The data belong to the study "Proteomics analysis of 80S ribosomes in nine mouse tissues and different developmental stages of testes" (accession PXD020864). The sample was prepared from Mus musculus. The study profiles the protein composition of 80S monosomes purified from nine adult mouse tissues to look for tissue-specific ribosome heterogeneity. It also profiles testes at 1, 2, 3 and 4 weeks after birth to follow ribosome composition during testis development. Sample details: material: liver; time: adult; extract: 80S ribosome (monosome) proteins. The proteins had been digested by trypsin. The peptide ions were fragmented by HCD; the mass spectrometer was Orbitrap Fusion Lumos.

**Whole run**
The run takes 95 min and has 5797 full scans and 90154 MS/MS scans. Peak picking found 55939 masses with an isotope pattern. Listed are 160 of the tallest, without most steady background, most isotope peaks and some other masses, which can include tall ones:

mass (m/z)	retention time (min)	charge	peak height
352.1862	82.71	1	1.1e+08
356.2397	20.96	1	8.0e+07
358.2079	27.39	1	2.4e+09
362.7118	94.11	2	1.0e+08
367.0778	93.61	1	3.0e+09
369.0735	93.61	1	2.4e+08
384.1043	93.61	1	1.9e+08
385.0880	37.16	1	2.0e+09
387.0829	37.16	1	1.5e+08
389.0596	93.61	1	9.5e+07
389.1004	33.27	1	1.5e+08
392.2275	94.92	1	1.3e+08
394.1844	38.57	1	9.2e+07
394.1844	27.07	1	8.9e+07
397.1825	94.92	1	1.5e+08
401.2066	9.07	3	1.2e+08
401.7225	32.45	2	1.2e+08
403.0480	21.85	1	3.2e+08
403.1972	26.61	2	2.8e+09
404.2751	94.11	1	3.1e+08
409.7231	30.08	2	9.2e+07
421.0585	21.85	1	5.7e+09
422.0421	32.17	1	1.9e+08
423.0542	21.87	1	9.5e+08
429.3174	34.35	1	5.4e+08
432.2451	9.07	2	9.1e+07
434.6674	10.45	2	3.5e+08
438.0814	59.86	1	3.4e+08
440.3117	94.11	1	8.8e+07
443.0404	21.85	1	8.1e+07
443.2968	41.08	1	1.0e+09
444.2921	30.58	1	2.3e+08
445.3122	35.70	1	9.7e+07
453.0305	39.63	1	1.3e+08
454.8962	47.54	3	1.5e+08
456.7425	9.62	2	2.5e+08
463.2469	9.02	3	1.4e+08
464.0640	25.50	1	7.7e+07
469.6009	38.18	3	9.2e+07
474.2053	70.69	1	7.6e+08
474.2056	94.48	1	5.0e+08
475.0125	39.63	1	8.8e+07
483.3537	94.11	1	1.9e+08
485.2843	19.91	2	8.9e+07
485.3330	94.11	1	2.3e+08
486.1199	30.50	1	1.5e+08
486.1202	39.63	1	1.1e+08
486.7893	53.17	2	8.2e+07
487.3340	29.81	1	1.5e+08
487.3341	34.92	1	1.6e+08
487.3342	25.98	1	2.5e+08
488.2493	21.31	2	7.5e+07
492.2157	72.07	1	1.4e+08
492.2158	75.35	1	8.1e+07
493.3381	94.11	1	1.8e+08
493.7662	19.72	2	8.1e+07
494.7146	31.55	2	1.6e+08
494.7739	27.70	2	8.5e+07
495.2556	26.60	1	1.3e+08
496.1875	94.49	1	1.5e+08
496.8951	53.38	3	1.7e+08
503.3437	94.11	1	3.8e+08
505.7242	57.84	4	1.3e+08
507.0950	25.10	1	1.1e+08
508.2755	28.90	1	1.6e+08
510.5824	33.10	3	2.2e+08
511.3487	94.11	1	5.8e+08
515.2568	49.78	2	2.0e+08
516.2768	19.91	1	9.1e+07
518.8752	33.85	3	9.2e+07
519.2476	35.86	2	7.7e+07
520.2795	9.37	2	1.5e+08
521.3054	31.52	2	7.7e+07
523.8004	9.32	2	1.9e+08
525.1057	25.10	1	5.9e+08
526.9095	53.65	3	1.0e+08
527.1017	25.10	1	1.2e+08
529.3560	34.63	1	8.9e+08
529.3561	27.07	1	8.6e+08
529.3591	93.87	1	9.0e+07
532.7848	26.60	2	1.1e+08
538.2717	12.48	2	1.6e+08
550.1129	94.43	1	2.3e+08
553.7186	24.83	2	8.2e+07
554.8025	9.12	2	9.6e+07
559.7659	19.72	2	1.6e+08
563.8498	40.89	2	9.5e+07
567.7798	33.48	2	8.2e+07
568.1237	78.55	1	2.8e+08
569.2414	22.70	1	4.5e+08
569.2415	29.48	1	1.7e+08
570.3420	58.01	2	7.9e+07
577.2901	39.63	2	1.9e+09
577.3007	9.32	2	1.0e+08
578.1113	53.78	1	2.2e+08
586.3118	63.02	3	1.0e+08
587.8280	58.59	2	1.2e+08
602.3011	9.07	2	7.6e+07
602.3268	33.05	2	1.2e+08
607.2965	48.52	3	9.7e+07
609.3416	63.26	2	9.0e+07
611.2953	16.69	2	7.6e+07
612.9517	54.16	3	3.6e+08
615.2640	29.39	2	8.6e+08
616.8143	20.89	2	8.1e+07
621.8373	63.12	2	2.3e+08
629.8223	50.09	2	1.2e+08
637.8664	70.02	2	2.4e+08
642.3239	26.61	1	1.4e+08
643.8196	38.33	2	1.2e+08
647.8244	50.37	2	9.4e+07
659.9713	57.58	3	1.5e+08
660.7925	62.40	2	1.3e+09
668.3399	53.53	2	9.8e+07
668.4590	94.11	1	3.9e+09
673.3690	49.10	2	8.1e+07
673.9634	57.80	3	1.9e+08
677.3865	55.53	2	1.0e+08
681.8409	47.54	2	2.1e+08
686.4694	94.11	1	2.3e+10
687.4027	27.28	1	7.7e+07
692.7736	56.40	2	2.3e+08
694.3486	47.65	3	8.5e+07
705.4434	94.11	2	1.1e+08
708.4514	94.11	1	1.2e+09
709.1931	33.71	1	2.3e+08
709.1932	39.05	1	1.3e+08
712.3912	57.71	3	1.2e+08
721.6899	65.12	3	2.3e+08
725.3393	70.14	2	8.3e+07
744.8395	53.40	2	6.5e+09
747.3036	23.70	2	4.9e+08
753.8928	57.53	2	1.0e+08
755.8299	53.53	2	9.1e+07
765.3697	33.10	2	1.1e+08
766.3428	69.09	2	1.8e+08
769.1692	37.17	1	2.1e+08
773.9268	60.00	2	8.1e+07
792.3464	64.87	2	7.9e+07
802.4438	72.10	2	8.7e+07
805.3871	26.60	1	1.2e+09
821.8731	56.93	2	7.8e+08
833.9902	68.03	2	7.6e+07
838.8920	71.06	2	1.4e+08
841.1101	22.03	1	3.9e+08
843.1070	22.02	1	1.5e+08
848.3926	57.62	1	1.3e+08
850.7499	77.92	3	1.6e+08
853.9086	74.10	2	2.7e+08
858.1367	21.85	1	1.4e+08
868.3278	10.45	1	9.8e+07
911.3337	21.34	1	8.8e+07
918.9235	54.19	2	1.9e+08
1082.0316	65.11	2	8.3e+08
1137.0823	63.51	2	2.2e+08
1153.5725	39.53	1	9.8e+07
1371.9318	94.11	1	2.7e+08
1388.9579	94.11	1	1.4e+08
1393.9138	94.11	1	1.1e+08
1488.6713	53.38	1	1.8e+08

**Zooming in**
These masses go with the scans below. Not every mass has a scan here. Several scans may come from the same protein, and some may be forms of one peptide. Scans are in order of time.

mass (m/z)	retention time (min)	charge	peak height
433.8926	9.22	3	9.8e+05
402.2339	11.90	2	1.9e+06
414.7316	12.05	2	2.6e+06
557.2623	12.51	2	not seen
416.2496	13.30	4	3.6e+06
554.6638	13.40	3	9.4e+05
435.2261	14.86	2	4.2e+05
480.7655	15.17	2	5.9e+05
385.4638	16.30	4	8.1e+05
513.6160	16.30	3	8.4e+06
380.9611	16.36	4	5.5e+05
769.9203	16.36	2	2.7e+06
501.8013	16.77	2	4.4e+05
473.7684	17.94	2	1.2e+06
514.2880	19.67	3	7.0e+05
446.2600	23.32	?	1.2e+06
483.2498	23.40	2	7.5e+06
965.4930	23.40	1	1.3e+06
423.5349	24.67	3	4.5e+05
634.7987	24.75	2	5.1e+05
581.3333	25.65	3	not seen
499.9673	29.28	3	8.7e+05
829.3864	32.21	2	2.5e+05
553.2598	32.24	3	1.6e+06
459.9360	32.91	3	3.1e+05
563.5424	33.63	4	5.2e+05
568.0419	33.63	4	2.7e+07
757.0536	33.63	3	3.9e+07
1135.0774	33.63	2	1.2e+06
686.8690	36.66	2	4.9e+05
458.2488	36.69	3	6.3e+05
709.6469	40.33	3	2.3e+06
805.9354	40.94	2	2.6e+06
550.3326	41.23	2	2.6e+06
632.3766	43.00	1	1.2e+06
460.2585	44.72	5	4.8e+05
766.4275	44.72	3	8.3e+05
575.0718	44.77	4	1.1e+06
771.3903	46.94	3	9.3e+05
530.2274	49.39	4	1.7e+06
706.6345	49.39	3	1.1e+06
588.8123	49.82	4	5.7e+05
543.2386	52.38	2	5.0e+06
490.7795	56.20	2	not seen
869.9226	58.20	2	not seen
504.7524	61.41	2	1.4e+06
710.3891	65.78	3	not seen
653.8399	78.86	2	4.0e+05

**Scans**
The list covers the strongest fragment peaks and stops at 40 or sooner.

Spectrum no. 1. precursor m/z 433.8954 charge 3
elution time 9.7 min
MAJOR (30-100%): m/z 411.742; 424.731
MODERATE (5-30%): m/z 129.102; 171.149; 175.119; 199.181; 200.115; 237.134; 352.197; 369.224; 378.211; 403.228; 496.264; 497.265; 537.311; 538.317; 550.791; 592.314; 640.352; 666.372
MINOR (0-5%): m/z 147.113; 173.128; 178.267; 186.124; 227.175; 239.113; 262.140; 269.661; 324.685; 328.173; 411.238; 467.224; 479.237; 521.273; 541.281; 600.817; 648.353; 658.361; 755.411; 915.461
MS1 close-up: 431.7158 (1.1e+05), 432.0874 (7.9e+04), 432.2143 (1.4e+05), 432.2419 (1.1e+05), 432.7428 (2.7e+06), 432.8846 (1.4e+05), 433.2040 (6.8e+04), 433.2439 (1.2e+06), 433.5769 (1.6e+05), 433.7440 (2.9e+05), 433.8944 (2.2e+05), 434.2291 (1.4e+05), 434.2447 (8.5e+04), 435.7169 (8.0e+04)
Peak labels:
y1+: 147.113
y2+: 262.140
y4+: 521.273
y5+: 592.314
b4+: 467.224
y1-H2O+: 129.102
y9-H2O++: 541.281
a2+: 173.128
ID: VTHELQAMKDK (90%)
Protein: 26S proteasome regulatory subunit 6A (Psmc3, O88685)

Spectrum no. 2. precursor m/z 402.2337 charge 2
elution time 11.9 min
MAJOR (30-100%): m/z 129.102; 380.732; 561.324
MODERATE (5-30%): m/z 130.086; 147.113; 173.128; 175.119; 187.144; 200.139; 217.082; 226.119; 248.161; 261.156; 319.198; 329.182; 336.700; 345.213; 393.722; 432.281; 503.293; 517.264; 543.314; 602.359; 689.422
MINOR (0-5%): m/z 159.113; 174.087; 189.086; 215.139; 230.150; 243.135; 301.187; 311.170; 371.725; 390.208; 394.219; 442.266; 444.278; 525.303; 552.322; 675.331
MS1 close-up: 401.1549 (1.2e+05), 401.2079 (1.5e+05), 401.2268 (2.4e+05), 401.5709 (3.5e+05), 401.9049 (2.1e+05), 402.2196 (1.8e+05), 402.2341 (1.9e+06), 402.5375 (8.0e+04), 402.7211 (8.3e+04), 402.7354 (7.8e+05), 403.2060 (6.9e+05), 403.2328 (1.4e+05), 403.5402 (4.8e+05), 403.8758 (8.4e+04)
Peak labels:
y1+: 147.113
y2+: 248.161
y3+: 319.198
y4+: 432.281
y5+: 561.324
y6+: 689.422
y6++: 345.213
b6++: 329.182
y1-H2O+: 129.102
y1-NH3+: 130.086
y2-H2O+: 230.150
y3-H2O+: 301.187
y5-H2O+: 543.314
y6-NH3++: 336.700
b2-NH3+: 226.119
precursor-NH3++: 393.722
int EL-CO: 215.139
int EL: 243.135
int KELA: 442.266
ID: [Carbamyl]-AKELATK (90%)
Protein: Large ribosomal subunit protein eL8 (Rpl7a, P12970)

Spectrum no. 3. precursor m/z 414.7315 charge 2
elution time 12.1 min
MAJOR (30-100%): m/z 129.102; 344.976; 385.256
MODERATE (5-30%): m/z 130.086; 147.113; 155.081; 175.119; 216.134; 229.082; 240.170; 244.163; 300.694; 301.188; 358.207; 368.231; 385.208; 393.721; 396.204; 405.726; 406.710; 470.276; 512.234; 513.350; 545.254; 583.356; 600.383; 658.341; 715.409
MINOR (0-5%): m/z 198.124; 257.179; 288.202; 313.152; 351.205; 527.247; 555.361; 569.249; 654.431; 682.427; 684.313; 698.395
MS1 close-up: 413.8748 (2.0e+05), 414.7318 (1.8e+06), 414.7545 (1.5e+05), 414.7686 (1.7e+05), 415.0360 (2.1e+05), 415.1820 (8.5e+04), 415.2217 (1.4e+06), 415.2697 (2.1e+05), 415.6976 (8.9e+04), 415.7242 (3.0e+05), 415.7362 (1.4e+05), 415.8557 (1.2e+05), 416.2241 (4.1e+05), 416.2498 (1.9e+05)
Peak labels:
y1+: 175.119
y2+: 288.202
y3+: 385.256
y4+: 513.350
y4++: 257.179
y5+: 600.383
y5++: 300.694
y6+: 715.409
y6++: 358.207
b2+: 229.082
y3-NH3+: 368.231
y5-NH3+: 583.356
precursor-H2O++: 405.726
int SK-H2O: 198.124
int SK: 216.134
ID: [Acetyl]-ADSKPLR (99%)
Protein: Cysteine sulfinic acid decarboxylase (Csad, Q9DBE0)

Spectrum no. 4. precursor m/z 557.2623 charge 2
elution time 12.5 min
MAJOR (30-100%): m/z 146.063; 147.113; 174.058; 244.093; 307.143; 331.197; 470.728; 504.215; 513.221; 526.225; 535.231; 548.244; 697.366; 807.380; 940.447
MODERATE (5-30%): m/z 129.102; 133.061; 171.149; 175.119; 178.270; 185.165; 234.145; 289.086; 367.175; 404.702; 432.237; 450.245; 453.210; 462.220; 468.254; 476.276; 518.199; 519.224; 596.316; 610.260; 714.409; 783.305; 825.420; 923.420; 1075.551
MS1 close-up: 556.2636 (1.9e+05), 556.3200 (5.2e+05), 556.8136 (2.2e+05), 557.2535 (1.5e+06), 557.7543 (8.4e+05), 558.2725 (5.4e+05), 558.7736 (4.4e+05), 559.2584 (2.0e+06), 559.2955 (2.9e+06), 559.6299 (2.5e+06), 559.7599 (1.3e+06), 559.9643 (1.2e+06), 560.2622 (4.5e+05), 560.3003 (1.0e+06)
Peak labels:
y1+: 147.113
y2+: 307.143
y4+: 519.224
b3+: 432.237
b6+: 807.380
y1-H2O+: 129.102
ID: FQRYPDC[Carbamidomethyl]K (95%)
Protein: Cysteine sulfinic acid decarboxylase (Csad, Q9DBE0)

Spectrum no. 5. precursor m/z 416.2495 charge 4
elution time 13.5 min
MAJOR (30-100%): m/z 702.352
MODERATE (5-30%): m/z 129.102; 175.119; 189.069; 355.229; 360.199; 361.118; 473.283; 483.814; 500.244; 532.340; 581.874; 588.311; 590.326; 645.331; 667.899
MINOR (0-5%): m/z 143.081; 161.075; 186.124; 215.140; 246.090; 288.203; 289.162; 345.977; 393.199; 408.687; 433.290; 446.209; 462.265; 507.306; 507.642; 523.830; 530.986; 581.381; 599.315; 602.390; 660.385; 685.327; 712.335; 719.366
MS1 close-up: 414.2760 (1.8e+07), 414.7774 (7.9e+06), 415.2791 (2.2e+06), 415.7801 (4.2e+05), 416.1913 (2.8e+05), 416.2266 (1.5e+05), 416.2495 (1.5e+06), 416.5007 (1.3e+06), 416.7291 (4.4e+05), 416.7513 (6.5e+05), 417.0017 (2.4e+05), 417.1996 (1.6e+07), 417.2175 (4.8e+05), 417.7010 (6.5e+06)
Peak labels:
y1+: 175.119
y2+: 288.203
y5+: 581.381
y7++: 433.290
y8++: 483.814
y9++: 532.340
y9+++: 355.229
y10++: 581.874
y12++: 667.899
y14+++: 507.306
y15+++: 530.986
b2+: 143.081
b6+: 500.244
b7+: 599.315
y9-NH3++: 523.830
y14+++ 13C: 507.642
ID: AAGKGDVPTKRPPVLR (99%)
Protein: Large ribosomal subunit protein eL8 (Rpl7a, P12970)
Probably mixed in: MGGDIANR, charge 2, m/z 417.20; its peaks: b2+ 189.069, b3+ 246.090, y2+ 289.162, y3+ 360.199, b4+ 361.118, y4+ 473.283, y5+ 588.311, y6+ 645.331, y7+ 702.352

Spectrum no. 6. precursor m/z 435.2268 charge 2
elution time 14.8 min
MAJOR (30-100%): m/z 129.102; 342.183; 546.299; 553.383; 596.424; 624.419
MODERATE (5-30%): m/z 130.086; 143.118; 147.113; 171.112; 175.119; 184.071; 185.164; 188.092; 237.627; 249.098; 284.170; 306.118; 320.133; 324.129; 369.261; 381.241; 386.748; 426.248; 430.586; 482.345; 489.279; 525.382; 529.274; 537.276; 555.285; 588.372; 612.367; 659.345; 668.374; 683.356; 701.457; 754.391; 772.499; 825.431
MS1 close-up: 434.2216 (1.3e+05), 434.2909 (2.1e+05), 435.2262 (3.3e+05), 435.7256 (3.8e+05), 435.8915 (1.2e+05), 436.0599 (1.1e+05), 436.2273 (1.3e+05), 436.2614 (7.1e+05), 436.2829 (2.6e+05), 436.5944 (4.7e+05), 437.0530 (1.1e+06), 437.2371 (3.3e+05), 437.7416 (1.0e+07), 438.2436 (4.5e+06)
Peak labels:
y1+: 147.113
y2+: 284.170
y4+: 426.248
y5+: 555.285
y6+: 668.374
y1-H2O+: 129.102
y1-NH3+: 130.086
y5-H2O+: 537.276
b2-H2O+: 184.071
ID: [Carbamyl]-SALEAAHK (40%) or anything else (60%)
Protein: Alcohol dehydrogenase class-3 (Adh5, P28474), if the peptide is right

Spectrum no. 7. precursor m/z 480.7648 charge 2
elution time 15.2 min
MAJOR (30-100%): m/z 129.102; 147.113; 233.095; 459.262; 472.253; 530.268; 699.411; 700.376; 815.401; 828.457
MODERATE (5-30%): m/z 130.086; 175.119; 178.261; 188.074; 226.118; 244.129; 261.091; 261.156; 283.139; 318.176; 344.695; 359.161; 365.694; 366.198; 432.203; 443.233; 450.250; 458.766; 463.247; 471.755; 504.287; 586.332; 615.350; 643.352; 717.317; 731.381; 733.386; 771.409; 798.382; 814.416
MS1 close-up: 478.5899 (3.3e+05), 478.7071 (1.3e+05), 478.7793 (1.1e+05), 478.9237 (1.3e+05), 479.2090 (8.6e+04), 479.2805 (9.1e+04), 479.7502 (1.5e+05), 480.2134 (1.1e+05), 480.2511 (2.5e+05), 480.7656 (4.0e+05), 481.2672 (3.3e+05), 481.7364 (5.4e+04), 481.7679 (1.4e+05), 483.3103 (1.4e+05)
Peak labels:
y1+: 147.113
y2+: 261.156
y3+: 318.176
b4+: 443.233
b5+: 530.268
b6+: 643.352
b7+: 700.376
b8+: 814.416
y1-H2O+: 129.102
y1-NH3+: 130.086
y2-NH3+: 244.129
precursor-H2O++: 471.755
precursor-NH3++: 472.253
ID: [Carbamyl]-RGSVSLGNK (50%) or anything else (50%)
Protein: Sorbitol dehydrogenase (Sord, Q64442), if the peptide is right

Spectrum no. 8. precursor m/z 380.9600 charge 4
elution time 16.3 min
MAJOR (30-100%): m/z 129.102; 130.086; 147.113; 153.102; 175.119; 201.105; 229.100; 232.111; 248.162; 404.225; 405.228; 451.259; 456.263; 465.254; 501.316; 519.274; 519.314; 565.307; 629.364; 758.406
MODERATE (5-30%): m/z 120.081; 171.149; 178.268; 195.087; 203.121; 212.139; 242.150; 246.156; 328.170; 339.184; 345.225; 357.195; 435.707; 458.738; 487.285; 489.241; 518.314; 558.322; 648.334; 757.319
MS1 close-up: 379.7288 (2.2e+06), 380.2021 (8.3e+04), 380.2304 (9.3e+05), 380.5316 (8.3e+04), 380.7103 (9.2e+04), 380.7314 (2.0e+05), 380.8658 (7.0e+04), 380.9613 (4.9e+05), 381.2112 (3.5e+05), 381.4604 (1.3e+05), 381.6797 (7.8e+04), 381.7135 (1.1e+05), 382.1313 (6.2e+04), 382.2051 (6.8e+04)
Peak labels:
y1+: 147.113
y2+: 248.162
y5+: 487.285
y6+: 558.322
y7+: 629.364
y8+: 758.406
y13++: 648.334
b3+: 357.195
b4+: 456.263
y1-H2O+: 129.102
y1-NH3+: 130.086
b3-H2O+: 339.184
int PMV: 328.170
ID: KPMVLGHEAAGT[Dehydrated]VTK (80%) or KPMVLGHEAAGTVT[Dehydrated]K (5%) or anything else (15%)
Localization is not certain.
Protein: Sorbitol dehydrogenase (Sord, Q64442)

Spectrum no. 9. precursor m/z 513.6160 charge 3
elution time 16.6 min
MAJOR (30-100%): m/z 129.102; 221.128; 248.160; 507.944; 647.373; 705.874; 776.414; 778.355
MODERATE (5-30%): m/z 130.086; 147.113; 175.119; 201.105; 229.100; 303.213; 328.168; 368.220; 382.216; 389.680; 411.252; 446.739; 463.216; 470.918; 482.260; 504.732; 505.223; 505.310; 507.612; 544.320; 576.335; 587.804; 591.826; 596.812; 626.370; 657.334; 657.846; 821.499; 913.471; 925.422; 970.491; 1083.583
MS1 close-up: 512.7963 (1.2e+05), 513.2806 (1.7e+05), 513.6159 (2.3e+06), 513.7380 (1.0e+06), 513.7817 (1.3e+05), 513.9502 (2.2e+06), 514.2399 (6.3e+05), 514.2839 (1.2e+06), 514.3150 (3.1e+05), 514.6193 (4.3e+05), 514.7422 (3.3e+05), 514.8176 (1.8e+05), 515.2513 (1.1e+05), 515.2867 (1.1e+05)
Peak labels:
y1+: 147.113
y2+: 248.160
y6+: 576.335
y7+: 647.373
y8+: 776.414
y9+: 913.471
y10+: 970.491
y11+: 1083.583
y12++: 591.826
y14++: 705.874
y14+++: 470.918
b6+: 626.370
b7++: 382.216
b8++: 446.739
b9++: 482.260
b12++: 596.812
y1-H2O+: 129.102
y1-NH3+: 130.086
b12-H2O++: 587.804
precursor-H2O+++: 507.612
precursor-NH3+++: 507.944
int PM-CO: 201.105
int PM: 229.100
int PMV: 328.168
ID: KPMVLGHEAAGTVTK (99%)
Protein: Sorbitol dehydrogenase (Sord, Q64442)

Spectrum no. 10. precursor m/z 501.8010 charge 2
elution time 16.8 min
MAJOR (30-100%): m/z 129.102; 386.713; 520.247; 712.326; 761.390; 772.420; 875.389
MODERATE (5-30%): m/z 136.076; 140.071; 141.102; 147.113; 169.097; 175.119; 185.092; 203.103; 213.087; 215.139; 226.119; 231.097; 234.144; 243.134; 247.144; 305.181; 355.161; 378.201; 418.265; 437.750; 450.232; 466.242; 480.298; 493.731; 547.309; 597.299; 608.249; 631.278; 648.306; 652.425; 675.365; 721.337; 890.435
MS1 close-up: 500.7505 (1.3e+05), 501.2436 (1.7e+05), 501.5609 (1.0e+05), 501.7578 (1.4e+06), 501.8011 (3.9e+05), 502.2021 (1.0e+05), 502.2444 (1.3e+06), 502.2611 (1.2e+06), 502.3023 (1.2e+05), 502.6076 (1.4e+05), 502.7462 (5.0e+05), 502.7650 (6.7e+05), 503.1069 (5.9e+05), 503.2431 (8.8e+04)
Peak labels:
y1+: 147.113
y2+: 234.144
y5+: 547.309
y6+: 675.365
y8++: 437.750
y1-H2O+: 129.102
ID: KKAQAELSK (80%) or anything else (20%)

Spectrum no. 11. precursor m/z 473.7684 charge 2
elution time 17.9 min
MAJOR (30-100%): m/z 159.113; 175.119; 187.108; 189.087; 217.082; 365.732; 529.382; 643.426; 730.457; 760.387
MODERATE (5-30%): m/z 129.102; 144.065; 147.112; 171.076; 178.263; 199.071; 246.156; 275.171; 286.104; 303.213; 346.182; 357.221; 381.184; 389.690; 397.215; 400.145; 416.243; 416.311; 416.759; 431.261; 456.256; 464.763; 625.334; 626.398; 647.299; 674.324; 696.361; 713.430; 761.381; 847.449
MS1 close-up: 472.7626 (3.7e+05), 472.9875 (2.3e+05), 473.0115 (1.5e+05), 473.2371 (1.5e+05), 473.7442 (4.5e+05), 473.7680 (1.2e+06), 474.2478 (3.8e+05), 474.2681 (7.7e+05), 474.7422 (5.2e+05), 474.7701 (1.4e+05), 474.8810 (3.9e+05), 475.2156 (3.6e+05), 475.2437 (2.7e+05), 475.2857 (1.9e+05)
Peak labels:
y1+: 175.119
y2+: 303.213
y4+: 529.382
y5+: 643.426
y6+: 730.457
y6++: 365.732
b2+: 217.082
y5-NH3+: 626.398
y6-NH3+: 713.430
y6-NH3++: 357.221
b2-H2O+: 199.071
b3-H2O+: 286.104
b4-H2O+: 400.145
a2+: 189.087
precursor-H2O++: 464.763
ID: DTSNLLKR (99%)
Protein: Cysteine sulfinic acid decarboxylase (Csad, Q9DBE0)

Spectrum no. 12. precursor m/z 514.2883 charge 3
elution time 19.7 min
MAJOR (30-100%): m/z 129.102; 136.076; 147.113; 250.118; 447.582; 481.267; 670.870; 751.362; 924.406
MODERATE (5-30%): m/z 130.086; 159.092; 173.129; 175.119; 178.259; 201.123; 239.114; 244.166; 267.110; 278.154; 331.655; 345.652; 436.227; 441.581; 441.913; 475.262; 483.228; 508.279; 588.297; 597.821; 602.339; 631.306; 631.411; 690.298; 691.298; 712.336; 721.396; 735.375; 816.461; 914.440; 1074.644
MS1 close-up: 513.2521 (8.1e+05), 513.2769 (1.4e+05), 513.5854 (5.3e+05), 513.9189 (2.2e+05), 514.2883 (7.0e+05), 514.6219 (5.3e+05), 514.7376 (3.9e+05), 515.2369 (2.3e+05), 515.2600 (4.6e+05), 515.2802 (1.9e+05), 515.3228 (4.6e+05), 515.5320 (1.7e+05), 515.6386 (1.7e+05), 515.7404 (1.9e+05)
Peak labels:
y1+: 147.113
y5+: 631.411
y9+: 1074.644
y10++: 602.339
y11++: 670.870
y11+++: 447.582
y12++: 721.396
y12+++: 481.267
b2+: 201.123
y1-H2O+: 129.102
y1-NH3+: 130.086
y7-NH3+: 816.461
a2+: 173.129
precursor-H2O+++: 508.279
ID: VTHELQAMKDKIK (99%)
Protein: 26S proteasome regulatory subunit 6A (Psmc3, O88685)

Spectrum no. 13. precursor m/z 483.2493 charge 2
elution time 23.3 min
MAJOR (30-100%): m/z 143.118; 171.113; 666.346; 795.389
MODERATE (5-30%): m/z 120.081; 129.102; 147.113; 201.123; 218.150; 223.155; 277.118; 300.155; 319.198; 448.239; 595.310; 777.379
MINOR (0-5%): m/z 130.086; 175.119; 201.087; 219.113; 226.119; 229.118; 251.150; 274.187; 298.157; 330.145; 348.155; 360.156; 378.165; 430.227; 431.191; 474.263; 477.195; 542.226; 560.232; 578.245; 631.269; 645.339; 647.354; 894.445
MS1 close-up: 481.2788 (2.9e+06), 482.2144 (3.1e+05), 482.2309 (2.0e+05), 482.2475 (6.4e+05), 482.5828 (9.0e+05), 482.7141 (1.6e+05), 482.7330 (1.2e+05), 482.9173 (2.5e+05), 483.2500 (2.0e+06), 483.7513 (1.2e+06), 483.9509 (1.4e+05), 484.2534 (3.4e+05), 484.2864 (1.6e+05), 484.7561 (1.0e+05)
Peak labels:
y1+: 147.113
y2+: 218.150
y3+: 319.198
y4+: 448.239
y5+: 595.310
y5++: 298.157
y6+: 666.346
y7+: 795.389
b2+: 171.113
b3+: 300.155
y1-H2O+: 129.102
y1-NH3+: 130.086
y2-NH3+: 201.123
y4-H2O+: 430.227
y7-H2O+: 777.379
a2+: 143.118
int EA: 201.087
int AF: 219.113
int VE: 229.118
int FE: 277.118
int EAF-H2O: 330.145
int EAF: 348.155
int FET-H2O: 360.156
int FET: 378.165
int EAFE: 477.195
immonium F: 120.081
ID: AVEAFETAK (99%)
Protein: Sorbitol dehydrogenase (Sord, Q64442)

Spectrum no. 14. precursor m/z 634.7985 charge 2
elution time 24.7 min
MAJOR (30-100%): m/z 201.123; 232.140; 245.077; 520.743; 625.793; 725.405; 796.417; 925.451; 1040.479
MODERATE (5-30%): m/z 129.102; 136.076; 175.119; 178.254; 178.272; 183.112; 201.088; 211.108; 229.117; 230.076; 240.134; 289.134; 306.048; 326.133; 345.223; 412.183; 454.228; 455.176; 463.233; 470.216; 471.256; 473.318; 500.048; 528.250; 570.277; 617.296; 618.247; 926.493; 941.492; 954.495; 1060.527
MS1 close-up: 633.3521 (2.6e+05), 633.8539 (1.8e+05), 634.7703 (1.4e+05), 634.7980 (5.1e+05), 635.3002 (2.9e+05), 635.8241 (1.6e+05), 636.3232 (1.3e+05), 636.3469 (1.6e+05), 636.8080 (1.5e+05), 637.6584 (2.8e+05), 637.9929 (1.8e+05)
Peak labels:
y1+: 175.119
y2+: 232.140
y3+: 345.223
y4+: 473.318
y6+: 796.417
y7+: 925.451
y7++: 463.233
y8+: 1040.479
y8++: 520.743
y9++: 570.277
b2+: 229.117
y7-H2O++: 454.228
b2-H2O+: 211.108
b3-H2O+: 326.133
b4-H2O+: 455.176
a2+: 201.123
precursor-H2O++: 625.793
int DE: 245.077
int C[Carbamidomethyl]K: 289.134
immonium Y: 136.076
ID: EVDEYC[Carbamidomethyl]KIGR (99%)
Protein: Sorbitol dehydrogenase (Sord, Q64442)

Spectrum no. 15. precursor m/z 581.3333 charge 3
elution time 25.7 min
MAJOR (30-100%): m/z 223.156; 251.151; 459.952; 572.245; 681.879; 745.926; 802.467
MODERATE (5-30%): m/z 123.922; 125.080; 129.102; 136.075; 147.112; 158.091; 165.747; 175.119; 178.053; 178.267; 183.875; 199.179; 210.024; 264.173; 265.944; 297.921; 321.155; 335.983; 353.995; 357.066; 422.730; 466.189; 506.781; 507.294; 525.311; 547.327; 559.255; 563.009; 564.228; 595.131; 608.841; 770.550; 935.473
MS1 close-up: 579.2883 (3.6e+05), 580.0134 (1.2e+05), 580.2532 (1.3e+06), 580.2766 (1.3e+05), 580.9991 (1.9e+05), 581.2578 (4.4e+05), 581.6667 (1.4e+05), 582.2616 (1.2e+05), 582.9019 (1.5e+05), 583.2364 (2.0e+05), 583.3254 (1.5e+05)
Peak labels:
y1+: 175.119
y5+: 525.311
y10++: 547.327
y13++: 681.879
y14++: 745.926
y15++: 802.467
b2+: 251.151
b11++: 608.841
y1-NH3+: 158.091
a2+: 223.156
ID: HLKPGDRVAIEPGVPR with an M+1 precursor (90%)
Protein: Sorbitol dehydrogenase (Sord, Q64442)

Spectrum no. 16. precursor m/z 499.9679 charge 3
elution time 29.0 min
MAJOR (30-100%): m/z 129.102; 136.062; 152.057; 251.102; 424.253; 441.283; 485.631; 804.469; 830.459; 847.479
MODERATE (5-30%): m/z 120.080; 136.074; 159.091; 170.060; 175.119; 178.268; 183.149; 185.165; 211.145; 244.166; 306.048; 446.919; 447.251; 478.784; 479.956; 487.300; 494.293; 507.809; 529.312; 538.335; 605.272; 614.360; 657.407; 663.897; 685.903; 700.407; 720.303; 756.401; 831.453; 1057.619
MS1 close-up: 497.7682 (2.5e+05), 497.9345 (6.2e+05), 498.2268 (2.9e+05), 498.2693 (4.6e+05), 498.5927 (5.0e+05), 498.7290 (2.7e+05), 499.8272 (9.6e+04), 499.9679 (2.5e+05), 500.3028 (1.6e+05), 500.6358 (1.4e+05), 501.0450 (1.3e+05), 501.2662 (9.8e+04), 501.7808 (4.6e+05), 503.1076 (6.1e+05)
Peak labels:
y2+: 244.166
y5+: 700.407
y6+: 847.479
y8+: 1057.619
y8++: 529.312
b4+: 441.283
b5+: 538.335
y1-H2O+: 129.102
y6-NH3+: 830.459
b2-NH3+: 211.145
b4-NH3+: 424.253
precursor-NH3+++: 494.293
immonium F: 120.080
ID: KVVNPLFEK[Carbamyl]RPK (40%) or anything else (60%)
Protein: Large ribosomal subunit protein eL8 (Rpl7a, P12970), if the peptide is right

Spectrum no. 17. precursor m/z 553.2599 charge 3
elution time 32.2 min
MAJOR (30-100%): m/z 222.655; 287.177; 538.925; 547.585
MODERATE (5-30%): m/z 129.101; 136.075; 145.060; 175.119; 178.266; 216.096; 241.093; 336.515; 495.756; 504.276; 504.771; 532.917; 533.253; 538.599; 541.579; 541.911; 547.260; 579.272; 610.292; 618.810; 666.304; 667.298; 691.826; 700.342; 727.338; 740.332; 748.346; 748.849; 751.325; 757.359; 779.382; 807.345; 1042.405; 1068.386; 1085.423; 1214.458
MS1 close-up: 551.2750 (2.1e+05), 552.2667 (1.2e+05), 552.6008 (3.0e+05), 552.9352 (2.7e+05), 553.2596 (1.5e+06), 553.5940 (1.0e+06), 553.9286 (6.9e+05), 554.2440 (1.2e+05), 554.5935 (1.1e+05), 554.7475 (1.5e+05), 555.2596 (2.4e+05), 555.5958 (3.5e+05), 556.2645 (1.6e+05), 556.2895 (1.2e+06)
Peak labels:
y1+: 175.119
y3++: 222.655
y4++: 287.177
y7++: 504.276
y9++: 618.810
y10++: 700.342
y11++: 757.359
b1+: 145.060
b6+: 807.345
b8+: 1085.423
b9+: 1214.458
y7-NH3++: 495.756
y9-NH3++: 610.292
y10-NH3++: 691.826
y11-H2O++: 748.346
y11-NH3++: 748.849
b2-H2O+: 241.093
b8-NH3+: 1068.386
precursor-H2O+++: 547.260
precursor-NH3+++: 547.585
immonium Y: 136.075
ID: [Carbamyl]-TNYNDRYDEIRR (90%)
Protein: Large ribosomal subunit protein eL8 (Rpl7a, P12970)

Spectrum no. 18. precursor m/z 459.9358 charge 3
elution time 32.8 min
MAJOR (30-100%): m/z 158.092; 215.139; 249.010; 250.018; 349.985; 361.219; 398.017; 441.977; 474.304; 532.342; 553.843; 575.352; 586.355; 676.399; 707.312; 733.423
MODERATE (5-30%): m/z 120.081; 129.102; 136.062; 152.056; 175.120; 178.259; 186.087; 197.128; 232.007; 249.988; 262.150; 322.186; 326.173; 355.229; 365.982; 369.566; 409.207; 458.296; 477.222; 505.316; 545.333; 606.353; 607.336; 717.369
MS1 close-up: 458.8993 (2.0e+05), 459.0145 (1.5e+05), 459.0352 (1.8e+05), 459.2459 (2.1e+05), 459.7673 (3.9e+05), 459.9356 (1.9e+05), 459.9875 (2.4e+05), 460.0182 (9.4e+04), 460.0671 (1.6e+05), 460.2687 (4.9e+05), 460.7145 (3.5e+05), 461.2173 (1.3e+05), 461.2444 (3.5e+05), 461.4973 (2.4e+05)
Peak labels:
y1+: 175.120
y8++: 505.316
y9++: 553.843
y9+++: 369.566
y1-NH3+: 158.092
y9-NH3++: 545.333
ID: GDVPTK[Carbamyl]RPPVLR (35%) or anything else (65%)
Protein: Large ribosomal subunit protein eL8 (Rpl7a, P12970), if the peptide is right

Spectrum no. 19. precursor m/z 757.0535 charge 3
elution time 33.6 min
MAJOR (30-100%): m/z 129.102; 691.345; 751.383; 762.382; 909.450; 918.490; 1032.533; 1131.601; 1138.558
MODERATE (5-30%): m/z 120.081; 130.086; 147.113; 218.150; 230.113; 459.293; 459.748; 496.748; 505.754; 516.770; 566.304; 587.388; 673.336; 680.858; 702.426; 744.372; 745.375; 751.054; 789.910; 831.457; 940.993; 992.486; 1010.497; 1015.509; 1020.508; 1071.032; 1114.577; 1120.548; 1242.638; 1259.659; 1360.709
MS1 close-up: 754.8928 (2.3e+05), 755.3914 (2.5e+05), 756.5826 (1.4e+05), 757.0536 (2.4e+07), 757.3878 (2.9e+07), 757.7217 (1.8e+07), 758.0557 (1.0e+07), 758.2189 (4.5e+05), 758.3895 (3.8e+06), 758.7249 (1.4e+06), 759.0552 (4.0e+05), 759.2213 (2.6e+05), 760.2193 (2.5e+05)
Peak labels:
y1+: 147.113
y2+: 218.150
y5+: 459.293
y6+: 587.388
y8+: 831.457
y9+: 918.490
y9++: 459.748
y10+: 1032.533
y10++: 516.770
y11+: 1131.601
y11++: 566.304
y12+: 1259.659
y13+: 1360.709
y13++: 680.858
y15++: 789.910
y19++: 1020.508
y20++: 1071.032
b6+: 691.345
b7+: 762.382
b8+: 909.450
b9+: 1010.497
b9++: 505.754
b10+: 1138.558
y1-H2O+: 129.102
y1-NH3+: 130.086
y10-NH3+: 1015.509
y11-NH3+: 1114.577
y12-NH3+: 1242.638
b6-H2O+: 673.336
b7-H2O+: 744.372
b9-H2O+: 992.486
b9-H2O++: 496.748
b10-H2O+: 1120.548
precursor-H2O+++: 751.054
precursor-NH3+++: 751.383
int TQ: 230.113
immonium F: 120.081
ID: KTC[Carbamidomethyl]TTVAFTQVNSEDKGALAK (99%)
Protein: Large ribosomal subunit protein eL8 (Rpl7a, P12970)

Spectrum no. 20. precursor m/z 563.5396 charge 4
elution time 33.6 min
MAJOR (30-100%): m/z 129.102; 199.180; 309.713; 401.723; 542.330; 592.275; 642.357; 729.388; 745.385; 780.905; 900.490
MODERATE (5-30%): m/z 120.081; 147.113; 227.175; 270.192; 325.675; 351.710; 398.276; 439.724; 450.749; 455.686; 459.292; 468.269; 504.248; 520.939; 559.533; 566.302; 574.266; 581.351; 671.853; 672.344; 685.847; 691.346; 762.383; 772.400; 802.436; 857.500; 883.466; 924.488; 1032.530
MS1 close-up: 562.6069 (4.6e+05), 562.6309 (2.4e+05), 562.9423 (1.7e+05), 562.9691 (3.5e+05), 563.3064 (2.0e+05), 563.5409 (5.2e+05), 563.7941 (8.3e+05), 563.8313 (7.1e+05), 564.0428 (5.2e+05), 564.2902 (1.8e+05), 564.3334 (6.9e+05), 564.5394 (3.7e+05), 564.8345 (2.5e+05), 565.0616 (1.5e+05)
Peak labels:
y1+: 147.113
y5+: 459.292
y7++: 351.710
y10+: 1032.530
y11++: 566.302
y13++: 671.853
y14++: 745.385
y15++: 780.905
y15+++: 520.939
b5+: 592.275
b6+: 691.346
b7+: 762.383
y1-H2O+: 129.102
b5-H2O+: 574.266
immonium F: 120.081
ID: KTC[Carbamidomethyl]TTVAFT[Dehydrated]QVNSEDKGALAK (35%) or anything else (65%)
Protein: Large ribosomal subunit protein eL8 (Rpl7a, P12970), if the peptide is right

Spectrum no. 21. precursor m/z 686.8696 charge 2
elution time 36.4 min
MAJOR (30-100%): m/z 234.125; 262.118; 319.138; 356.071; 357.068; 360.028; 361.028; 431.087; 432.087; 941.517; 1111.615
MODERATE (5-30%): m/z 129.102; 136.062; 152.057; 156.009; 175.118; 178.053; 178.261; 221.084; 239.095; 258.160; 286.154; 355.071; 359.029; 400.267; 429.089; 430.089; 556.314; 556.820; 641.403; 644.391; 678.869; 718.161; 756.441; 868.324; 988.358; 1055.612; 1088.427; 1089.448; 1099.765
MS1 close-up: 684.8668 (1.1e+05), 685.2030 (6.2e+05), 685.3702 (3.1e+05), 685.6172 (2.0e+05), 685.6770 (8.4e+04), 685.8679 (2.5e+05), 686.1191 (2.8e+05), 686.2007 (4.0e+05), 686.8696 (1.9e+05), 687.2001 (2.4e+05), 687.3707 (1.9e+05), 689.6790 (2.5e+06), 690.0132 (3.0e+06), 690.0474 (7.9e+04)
Peak labels:
y1+: 175.118
y3+: 400.267
y5+: 641.403
y6+: 756.441
y8+: 941.517
y10+: 1111.615
y10++: 556.314
b2+: 262.118
b3+: 319.138
a2+: 234.125
ID: NFGIGQDIQPKR (99%)
Protein: Large ribosomal subunit protein eL8 (Rpl7a, P12970)

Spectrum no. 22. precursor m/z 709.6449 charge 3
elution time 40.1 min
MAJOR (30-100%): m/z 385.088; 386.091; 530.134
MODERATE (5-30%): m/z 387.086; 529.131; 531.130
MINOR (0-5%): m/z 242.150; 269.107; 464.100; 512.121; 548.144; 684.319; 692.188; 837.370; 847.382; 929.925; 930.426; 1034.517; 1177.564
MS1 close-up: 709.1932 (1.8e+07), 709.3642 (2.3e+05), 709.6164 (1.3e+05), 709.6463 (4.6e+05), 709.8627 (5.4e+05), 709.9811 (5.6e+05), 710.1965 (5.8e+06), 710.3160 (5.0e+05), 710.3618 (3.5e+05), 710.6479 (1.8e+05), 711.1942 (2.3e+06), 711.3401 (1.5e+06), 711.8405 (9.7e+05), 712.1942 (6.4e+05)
Peak labels:
y5+: 684.319
y6+: 847.382
y16++: 929.925
b2+: 269.107
y16++ 13C: 930.426
ID: MHSVGIC[Carbamidomethyl]GSDVHYWEHGR (60%) or anything else (40%)
Protein: Sorbitol dehydrogenase (Sord, Q64442), if the peptide is right

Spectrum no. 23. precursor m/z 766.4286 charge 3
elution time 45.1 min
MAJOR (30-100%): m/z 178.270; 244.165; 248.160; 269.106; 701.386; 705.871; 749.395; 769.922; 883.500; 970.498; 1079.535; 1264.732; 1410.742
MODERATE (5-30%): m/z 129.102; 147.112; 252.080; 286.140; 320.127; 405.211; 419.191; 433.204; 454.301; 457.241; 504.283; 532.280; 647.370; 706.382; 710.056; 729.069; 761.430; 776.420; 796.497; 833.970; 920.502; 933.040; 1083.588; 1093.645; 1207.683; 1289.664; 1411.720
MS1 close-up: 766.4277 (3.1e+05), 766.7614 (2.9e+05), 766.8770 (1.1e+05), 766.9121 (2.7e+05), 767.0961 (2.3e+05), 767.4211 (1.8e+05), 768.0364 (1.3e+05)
Against scan 9, the neutral mass is about 758.44 Da heavier. Shared peaks include scan 9's y1+, y2+, y7+, y8+, y10+, y11+ and y14++. Moved by the same mass, divided by the ion's charge: scan 9's b7++ to 761.430 (b14++ here).
Peak labels:
y1+: 147.112
y2+: 248.160
y7+: 647.370
y8+: 776.420
y9++: 457.241
y10+: 970.498
y11+: 1083.588
y14+: 1410.742
y14++: 705.871
y15++: 769.922
y16++: 833.970
y17++: 883.500
y18++: 933.040
b3+: 286.140
b4+: 433.204
b5+: 532.280
b14++: 761.430
y1-H2O+: 129.102
a4+: 405.211
a5+: 504.283
int GDF: 320.127
int GDFV: 419.191
ID: IGDFVVKKPMVLGHEAAGTVTK (99%)
Protein: Sorbitol dehydrogenase (Sord, Q64442)

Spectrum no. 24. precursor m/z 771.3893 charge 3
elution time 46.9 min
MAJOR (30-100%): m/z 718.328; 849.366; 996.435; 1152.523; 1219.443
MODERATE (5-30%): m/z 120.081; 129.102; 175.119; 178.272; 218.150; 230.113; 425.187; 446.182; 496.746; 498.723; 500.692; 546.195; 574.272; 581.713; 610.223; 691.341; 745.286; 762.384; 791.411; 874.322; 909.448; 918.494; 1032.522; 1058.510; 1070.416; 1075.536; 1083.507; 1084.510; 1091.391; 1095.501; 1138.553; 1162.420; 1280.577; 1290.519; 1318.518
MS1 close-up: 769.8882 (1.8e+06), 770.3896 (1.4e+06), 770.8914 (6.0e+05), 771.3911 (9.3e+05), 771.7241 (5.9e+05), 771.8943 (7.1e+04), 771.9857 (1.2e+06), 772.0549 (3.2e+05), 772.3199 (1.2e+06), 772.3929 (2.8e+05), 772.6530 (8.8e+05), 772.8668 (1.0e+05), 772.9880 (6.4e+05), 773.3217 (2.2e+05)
Peak labels:
y2+: 218.150
y10+: 1075.536
b6+: 691.341
b7+: 762.384
b8+: 909.448
b10+: 1138.553
y1-H2O+: 129.102
y10-NH3+: 1058.510
b9-H2O++: 496.746
immonium F: 120.081
ID: KTC[Carbamidomethyl]TTVAFTQVNSEDK[Carbamyl]GALAK (25%) or anything else (75%)
Protein: Large ribosomal subunit protein eL8 (Rpl7a, P12970), if the peptide is right

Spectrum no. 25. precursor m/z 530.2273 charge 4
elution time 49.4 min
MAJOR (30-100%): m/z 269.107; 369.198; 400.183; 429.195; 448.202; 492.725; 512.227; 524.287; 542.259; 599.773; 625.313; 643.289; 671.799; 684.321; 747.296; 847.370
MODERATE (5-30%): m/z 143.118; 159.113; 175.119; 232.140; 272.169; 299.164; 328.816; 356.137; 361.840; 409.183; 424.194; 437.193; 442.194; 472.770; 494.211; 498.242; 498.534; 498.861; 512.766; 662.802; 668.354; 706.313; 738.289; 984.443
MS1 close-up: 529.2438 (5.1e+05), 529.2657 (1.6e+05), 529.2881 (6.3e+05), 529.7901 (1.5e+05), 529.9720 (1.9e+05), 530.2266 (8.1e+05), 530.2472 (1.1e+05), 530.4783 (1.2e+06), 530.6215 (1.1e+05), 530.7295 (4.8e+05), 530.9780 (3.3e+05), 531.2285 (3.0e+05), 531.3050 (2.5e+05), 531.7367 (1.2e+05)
Peak labels:
y1+: 175.119
y2+: 232.140
y3+: 369.198
y4+: 498.242
y5+: 684.321
y6++: 424.194
y7+: 984.443
y7++: 492.725
y7+++: 328.816
y8++: 542.259
y8+++: 361.840
y9++: 599.773
y9+++: 400.183
y10++: 643.289
y10+++: 429.195
y11++: 671.799
y11+++: 448.202
y12++: 747.296
y12+++: 498.534
b2+: 269.107
b3+: 356.137
b5+: 512.227
b6+: 625.313
y12-H2O++: 738.289
b4-H2O+: 437.193
ID: MHSVGIC[Trioxidation]GSDVHYWEHGR (90%)
Protein: Sorbitol dehydrogenase (Sord, Q64442)

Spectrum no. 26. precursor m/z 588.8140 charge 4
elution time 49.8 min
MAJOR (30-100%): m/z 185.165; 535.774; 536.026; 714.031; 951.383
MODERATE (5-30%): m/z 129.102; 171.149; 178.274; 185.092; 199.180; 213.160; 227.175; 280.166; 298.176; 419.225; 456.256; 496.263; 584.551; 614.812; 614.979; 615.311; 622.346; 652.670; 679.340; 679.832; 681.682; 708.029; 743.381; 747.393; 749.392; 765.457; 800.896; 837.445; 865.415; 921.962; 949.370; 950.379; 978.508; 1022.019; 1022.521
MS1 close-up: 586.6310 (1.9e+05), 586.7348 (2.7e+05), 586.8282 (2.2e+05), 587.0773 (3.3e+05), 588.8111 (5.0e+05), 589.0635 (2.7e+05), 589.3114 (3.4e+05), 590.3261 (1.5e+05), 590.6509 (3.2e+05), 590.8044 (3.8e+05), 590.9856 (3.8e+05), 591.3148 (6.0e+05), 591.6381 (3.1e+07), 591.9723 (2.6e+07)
Peak labels:
y7+: 837.445
y7++: 419.225
y10++: 614.812
y11++: 679.340
y12++: 743.381
y13++: 800.896
y14++: 865.415
y15++: 921.962
y15+++: 614.979
y16++: 978.508
y16+++: 652.670
y17++: 1022.019
y17+++: 681.682
y18+++: 714.031
y18++++: 535.774
b2+: 213.160
b13-H2O++: 749.392
a2+: 185.165
precursor-NH3++++: 584.551
int PS: 185.092
int LL-CO: 199.180
int LL: 227.175
int PSL-H2O: 280.166
int PSL: 298.176
y18++++ 13C: 536.026
y15+++ 13C: 615.311
y17++ 13C: 1022.521
ID: LVPSLLEDKEYLDHQSGRPR (99%)
Protein: Glycine N-acyltransferase-like protein (Gm4952, Q5FW57)

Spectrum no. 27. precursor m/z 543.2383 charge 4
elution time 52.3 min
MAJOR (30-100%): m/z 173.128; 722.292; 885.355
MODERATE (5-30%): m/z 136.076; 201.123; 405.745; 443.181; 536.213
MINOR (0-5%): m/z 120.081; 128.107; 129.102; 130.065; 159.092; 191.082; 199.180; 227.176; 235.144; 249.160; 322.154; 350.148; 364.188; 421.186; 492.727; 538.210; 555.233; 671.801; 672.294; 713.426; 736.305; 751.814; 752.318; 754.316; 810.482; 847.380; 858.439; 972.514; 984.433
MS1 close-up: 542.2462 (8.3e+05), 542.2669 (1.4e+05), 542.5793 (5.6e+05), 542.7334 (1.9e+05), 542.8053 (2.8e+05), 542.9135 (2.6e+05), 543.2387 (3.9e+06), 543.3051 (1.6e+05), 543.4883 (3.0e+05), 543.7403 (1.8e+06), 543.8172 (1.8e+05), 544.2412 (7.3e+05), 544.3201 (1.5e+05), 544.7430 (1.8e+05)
Peak labels:
y6+: 847.380
y7+: 984.433
y7++: 492.727
y11++: 671.801
y12++: 751.814
b5+: 555.233
b8+: 885.355
b8++: 443.181
int YW-CO: 322.154
int YW: 350.148
immonium Y: 136.076
immonium W: 159.092
y12++ 13C: 752.318
ID: [Carbamyl]-MHSVGIC[Carbamidomethyl]GSDVHYWEHGR (35%) or anything else (65%)
Protein: Sorbitol dehydrogenase (Sord, Q64442), if the peptide is right

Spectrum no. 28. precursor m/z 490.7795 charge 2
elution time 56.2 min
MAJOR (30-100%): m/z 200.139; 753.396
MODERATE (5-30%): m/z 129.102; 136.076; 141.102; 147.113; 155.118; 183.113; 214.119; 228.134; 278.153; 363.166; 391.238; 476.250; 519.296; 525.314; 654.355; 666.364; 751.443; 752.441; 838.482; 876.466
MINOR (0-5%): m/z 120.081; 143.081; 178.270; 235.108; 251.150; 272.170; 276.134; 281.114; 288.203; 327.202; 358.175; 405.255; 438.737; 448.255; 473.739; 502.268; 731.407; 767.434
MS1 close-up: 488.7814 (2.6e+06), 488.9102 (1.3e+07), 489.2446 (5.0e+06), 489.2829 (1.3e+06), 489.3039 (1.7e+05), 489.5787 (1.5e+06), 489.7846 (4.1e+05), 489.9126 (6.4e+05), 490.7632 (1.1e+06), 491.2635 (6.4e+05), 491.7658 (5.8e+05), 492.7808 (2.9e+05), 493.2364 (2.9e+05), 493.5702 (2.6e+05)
Peak labels:
y2+: 272.170
y5+: 525.314
y6+: 654.355
y7+: 767.434
y8+: 838.482
b1+: 143.081
b2+: 214.119
b3+: 327.202
ID: [Carbamyl]-VAIEPGVPR (40%) or anything else (60%)
Protein: Sorbitol dehydrogenase (Sord, Q64442), if the peptide is right

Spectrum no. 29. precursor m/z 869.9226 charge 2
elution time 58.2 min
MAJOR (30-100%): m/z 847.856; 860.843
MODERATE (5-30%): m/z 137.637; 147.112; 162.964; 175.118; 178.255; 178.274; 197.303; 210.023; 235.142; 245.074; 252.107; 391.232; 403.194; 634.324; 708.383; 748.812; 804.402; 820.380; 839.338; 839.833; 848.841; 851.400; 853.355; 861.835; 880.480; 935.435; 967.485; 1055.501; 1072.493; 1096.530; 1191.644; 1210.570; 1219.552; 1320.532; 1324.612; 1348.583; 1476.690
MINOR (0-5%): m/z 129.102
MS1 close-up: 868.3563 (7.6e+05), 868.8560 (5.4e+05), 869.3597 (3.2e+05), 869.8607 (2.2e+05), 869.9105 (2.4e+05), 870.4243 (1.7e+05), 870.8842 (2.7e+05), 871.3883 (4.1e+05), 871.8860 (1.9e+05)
Peak labels:
y1+: 147.112
y3+: 391.232
y9+: 1072.493
y10+: 1219.552
y13+: 1476.690
y14++: 820.380
b7+: 804.402
b8+: 935.435
b12+: 1348.583
y1-H2O+: 129.102
b4-H2O+: 403.194
a2+: 235.142
ID: VYGTVFHMNQGNPFK (99%)
Protein: Glycine N-acyltransferase-like protein (Gm4952, Q5FW57)

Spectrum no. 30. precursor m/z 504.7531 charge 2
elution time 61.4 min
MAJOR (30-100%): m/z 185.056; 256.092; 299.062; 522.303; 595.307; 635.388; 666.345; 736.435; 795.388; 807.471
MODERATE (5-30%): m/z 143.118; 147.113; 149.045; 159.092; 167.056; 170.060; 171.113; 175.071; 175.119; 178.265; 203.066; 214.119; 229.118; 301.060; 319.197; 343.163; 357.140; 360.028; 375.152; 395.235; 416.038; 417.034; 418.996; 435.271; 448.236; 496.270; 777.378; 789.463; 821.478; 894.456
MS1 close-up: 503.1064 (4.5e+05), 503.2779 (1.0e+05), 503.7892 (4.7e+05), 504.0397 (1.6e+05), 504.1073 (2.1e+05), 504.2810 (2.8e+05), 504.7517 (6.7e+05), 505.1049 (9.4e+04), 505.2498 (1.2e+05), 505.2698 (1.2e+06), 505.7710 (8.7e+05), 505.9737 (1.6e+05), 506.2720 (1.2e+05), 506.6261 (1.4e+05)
Against scan 13, this peptide measures about 43.01 Da heavier. Shared peaks include scan 13's y1+, y3+, y4+, y5+, y6+ and y7+. Shifted by that mass: that scan's b2+ to 214.119, b3+ to 343.163.
Peak labels:
y1+: 147.113
y3+: 319.197
y4+: 448.236
y5+: 595.307
y6+: 666.345
y7+: 795.388
y8+: 894.456
b2+: 214.119
b3+: 343.163
y7-H2O+: 777.378
ID: [Carbamyl]-AVEAFETAK (80%) or anything else (20%)
Protein: Sorbitol dehydrogenase (Sord, Q64442), if the peptide is right

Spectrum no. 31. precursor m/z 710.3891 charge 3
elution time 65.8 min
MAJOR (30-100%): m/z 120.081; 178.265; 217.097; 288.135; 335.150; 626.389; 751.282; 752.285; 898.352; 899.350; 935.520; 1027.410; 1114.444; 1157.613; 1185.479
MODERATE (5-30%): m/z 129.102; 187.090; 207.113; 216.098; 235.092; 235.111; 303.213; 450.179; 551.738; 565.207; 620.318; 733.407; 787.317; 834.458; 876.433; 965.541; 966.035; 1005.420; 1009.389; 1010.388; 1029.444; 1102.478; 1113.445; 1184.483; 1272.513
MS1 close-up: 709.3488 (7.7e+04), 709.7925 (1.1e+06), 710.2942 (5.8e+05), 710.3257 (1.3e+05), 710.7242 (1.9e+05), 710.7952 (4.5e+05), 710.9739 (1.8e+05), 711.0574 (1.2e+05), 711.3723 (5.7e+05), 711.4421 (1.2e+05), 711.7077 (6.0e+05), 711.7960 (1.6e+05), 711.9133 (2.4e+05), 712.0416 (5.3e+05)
Peak labels:
y2+: 303.213
y5+: 620.318
y6+: 733.407
y7+: 834.458
y17++: 965.541
y17++ 13C: 966.035
ID: AQGLISHIIYAQTLAMDKR (90%)
Protein: Glycine N-acyltransferase-like protein (Gm4952, Q5FW57)
Probably mixed in: FSASQFWDDC[Carbamidomethyl]R, charge 2, m/z 709.79; its peaks: b2+ 235.111, y2+ 335.150, y3+ 450.179, y4+ 565.207, y5+ 751.282, y6+ 898.352, y8+ 1113.445, y9+ 1184.483

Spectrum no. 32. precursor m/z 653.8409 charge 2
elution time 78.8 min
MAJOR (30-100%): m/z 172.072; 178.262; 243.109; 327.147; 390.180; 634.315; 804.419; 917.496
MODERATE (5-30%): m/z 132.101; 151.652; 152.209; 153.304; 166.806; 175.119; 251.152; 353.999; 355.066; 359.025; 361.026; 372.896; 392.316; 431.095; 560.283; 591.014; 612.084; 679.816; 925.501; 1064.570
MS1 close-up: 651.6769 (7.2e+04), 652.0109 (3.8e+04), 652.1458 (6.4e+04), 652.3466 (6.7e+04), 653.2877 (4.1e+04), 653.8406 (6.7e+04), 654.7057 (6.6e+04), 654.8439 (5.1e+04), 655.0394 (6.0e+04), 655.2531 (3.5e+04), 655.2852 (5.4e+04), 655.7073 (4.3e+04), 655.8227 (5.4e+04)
Peak labels:
y1+: 175.119
y6+: 634.315
y8+: 804.419
y9+: 917.496
y10+: 1064.570
b2+: 172.072
b3+: 243.109
b4+: 390.180
b6+: 560.283
ID: [Carbamyl]-GAAFLGLGTDSVR (90%)
Protein: Cysteine sulfinic acid decarboxylase (Csad, Q9DBE0)

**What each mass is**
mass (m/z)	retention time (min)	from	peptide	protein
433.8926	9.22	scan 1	VTHELQAMKDK	Psmc3
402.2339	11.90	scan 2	[Carbamyl]-AKELATK	Rpl7a
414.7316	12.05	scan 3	[Acetyl]-ADSKPLR	Csad
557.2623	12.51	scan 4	FQRYPDC[Carbamidomethyl]K	Csad
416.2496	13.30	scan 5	AAGKGDVPTKRPPVLR	Rpl7a
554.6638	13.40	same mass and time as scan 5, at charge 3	AAGKGDVPTKRPPVLR	Rpl7a
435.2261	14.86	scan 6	[Carbamyl]-SALEAAHK (only a guess)	Adh5, if the peptide is right
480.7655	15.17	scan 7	[Carbamyl]-RGSVSLGNK (uncertain)	Sord, if the peptide is right
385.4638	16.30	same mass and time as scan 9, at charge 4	KPMVLGHEAAGTVTK	Sord
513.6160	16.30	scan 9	KPMVLGHEAAGTVTK	Sord
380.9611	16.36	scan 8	KPMVLGHEAAGT[Dehydrated]VTK (site uncertain)	Sord
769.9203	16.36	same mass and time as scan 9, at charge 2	KPMVLGHEAAGTVTK	Sord
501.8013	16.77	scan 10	KKAQAELSK (uncertain)	-
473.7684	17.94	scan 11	DTSNLLKR	Csad
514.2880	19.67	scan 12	VTHELQAMKDKIK	Psmc3
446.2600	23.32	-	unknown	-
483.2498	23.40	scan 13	AVEAFETAK	Sord
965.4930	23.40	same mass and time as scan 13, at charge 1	AVEAFETAK	Sord
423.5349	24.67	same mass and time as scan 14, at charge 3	EVDEYC[Carbamidomethyl]KIGR	Sord
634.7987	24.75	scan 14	EVDEYC[Carbamidomethyl]KIGR	Sord
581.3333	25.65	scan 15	HLKPGDRVAIEPGVPR with an M+1 precursor	Sord
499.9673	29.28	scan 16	KVVNPLFEK[Carbamyl]RPK (only a guess)	Rpl7a, if the peptide is right
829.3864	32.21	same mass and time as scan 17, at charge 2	[Carbamyl]-TNYNDRYDEIRR	Rpl7a
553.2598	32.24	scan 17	[Carbamyl]-TNYNDRYDEIRR	Rpl7a
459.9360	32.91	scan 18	GDVPTK[Carbamyl]RPPVLR (only a guess)	Rpl7a, if the peptide is right
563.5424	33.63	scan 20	KTC[Carbamidomethyl]TTVAFT[Dehydrated]QVNSEDKGALAK (only a guess)	Rpl7a, if the peptide is right
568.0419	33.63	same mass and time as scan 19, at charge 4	KTC[Carbamidomethyl]TTVAFTQVNSEDKGALAK	Rpl7a
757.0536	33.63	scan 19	KTC[Carbamidomethyl]TTVAFTQVNSEDKGALAK	Rpl7a
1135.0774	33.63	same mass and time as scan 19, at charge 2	KTC[Carbamidomethyl]TTVAFTQVNSEDKGALAK	Rpl7a
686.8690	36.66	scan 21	NFGIGQDIQPKR	Rpl7a
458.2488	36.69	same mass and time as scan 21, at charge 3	NFGIGQDIQPKR	Rpl7a
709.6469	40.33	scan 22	MHSVGIC[Carbamidomethyl]GSDVHYWEHGR (uncertain)	Sord, if the peptide is right
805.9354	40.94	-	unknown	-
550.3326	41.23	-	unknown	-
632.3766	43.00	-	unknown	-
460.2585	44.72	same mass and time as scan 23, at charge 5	IGDFVVKKPMVLGHEAAGTVTK	Sord
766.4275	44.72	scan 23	IGDFVVKKPMVLGHEAAGTVTK	Sord
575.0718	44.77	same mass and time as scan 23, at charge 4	IGDFVVKKPMVLGHEAAGTVTK	Sord
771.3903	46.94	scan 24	KTC[Carbamidomethyl]TTVAFTQVNSEDK[Carbamyl]GALAK (only a guess)	Rpl7a, if the peptide is right
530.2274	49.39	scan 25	MHSVGIC[Trioxidation]GSDVHYWEHGR	Sord
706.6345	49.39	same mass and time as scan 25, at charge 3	MHSVGIC[Trioxidation]GSDVHYWEHGR	Sord
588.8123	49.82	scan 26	LVPSLLEDKEYLDHQSGRPR	Gm4952
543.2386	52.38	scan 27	[Carbamyl]-MHSVGIC[Carbamidomethyl]GSDVHYWEHGR (only a guess)	Sord, if the peptide is right
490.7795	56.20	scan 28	[Carbamyl]-VAIEPGVPR (only a guess)	Sord, if the peptide is right
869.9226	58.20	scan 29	VYGTVFHMNQGNPFK	Gm4952
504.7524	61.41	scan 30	[Carbamyl]-AVEAFETAK (uncertain)	Sord, if the peptide is right
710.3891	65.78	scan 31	AQGLISHIIYAQTLAMDKR	Gm4952
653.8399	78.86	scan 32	[Carbamyl]-GAAFLGLGTDSVR	Csad

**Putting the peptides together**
- Scans 1 and 12: 2 peptides of 26S proteasome regulatory subunit 6A (Psmc3, O88685). These scans cover residues 65-77 of its 442 residues.
- Scans 2, 5, 17, 19 and 21: 5 peptides of Large ribosomal subunit protein eL8 (Rpl7a, P12970). These scans cover residues 38-49, 122-137, 197-217, 224-235 and 258-264 of its 266 residues. Scans 16, 18, 20 and 24 may belong here too.
- Scans 3, 4, 11 and 32: 4 peptides of Cysteine sulfinic acid decarboxylase (Csad, Q9DBE0). These scans cover residues 2-8, 165-172, 197-209 and 320-327 of its 493 residues.
- Scans 8, 9, 13, 14, 15, 23 and 25: 6 peptides of Sorbitol dehydrogenase (Sord, Q64442). These scans cover residues 39-78, 85-110 and 331-339 of its 357 residues. Scans 7, 22, 27, 28 and 30 may belong here too.
- Scans 26, 29 and 31: 3 peptides of Glycine N-acyltransferase-like protein (Gm4952, Q5FW57). These scans cover residues 27-41, 142-161 and 239-257 of its 296 residues.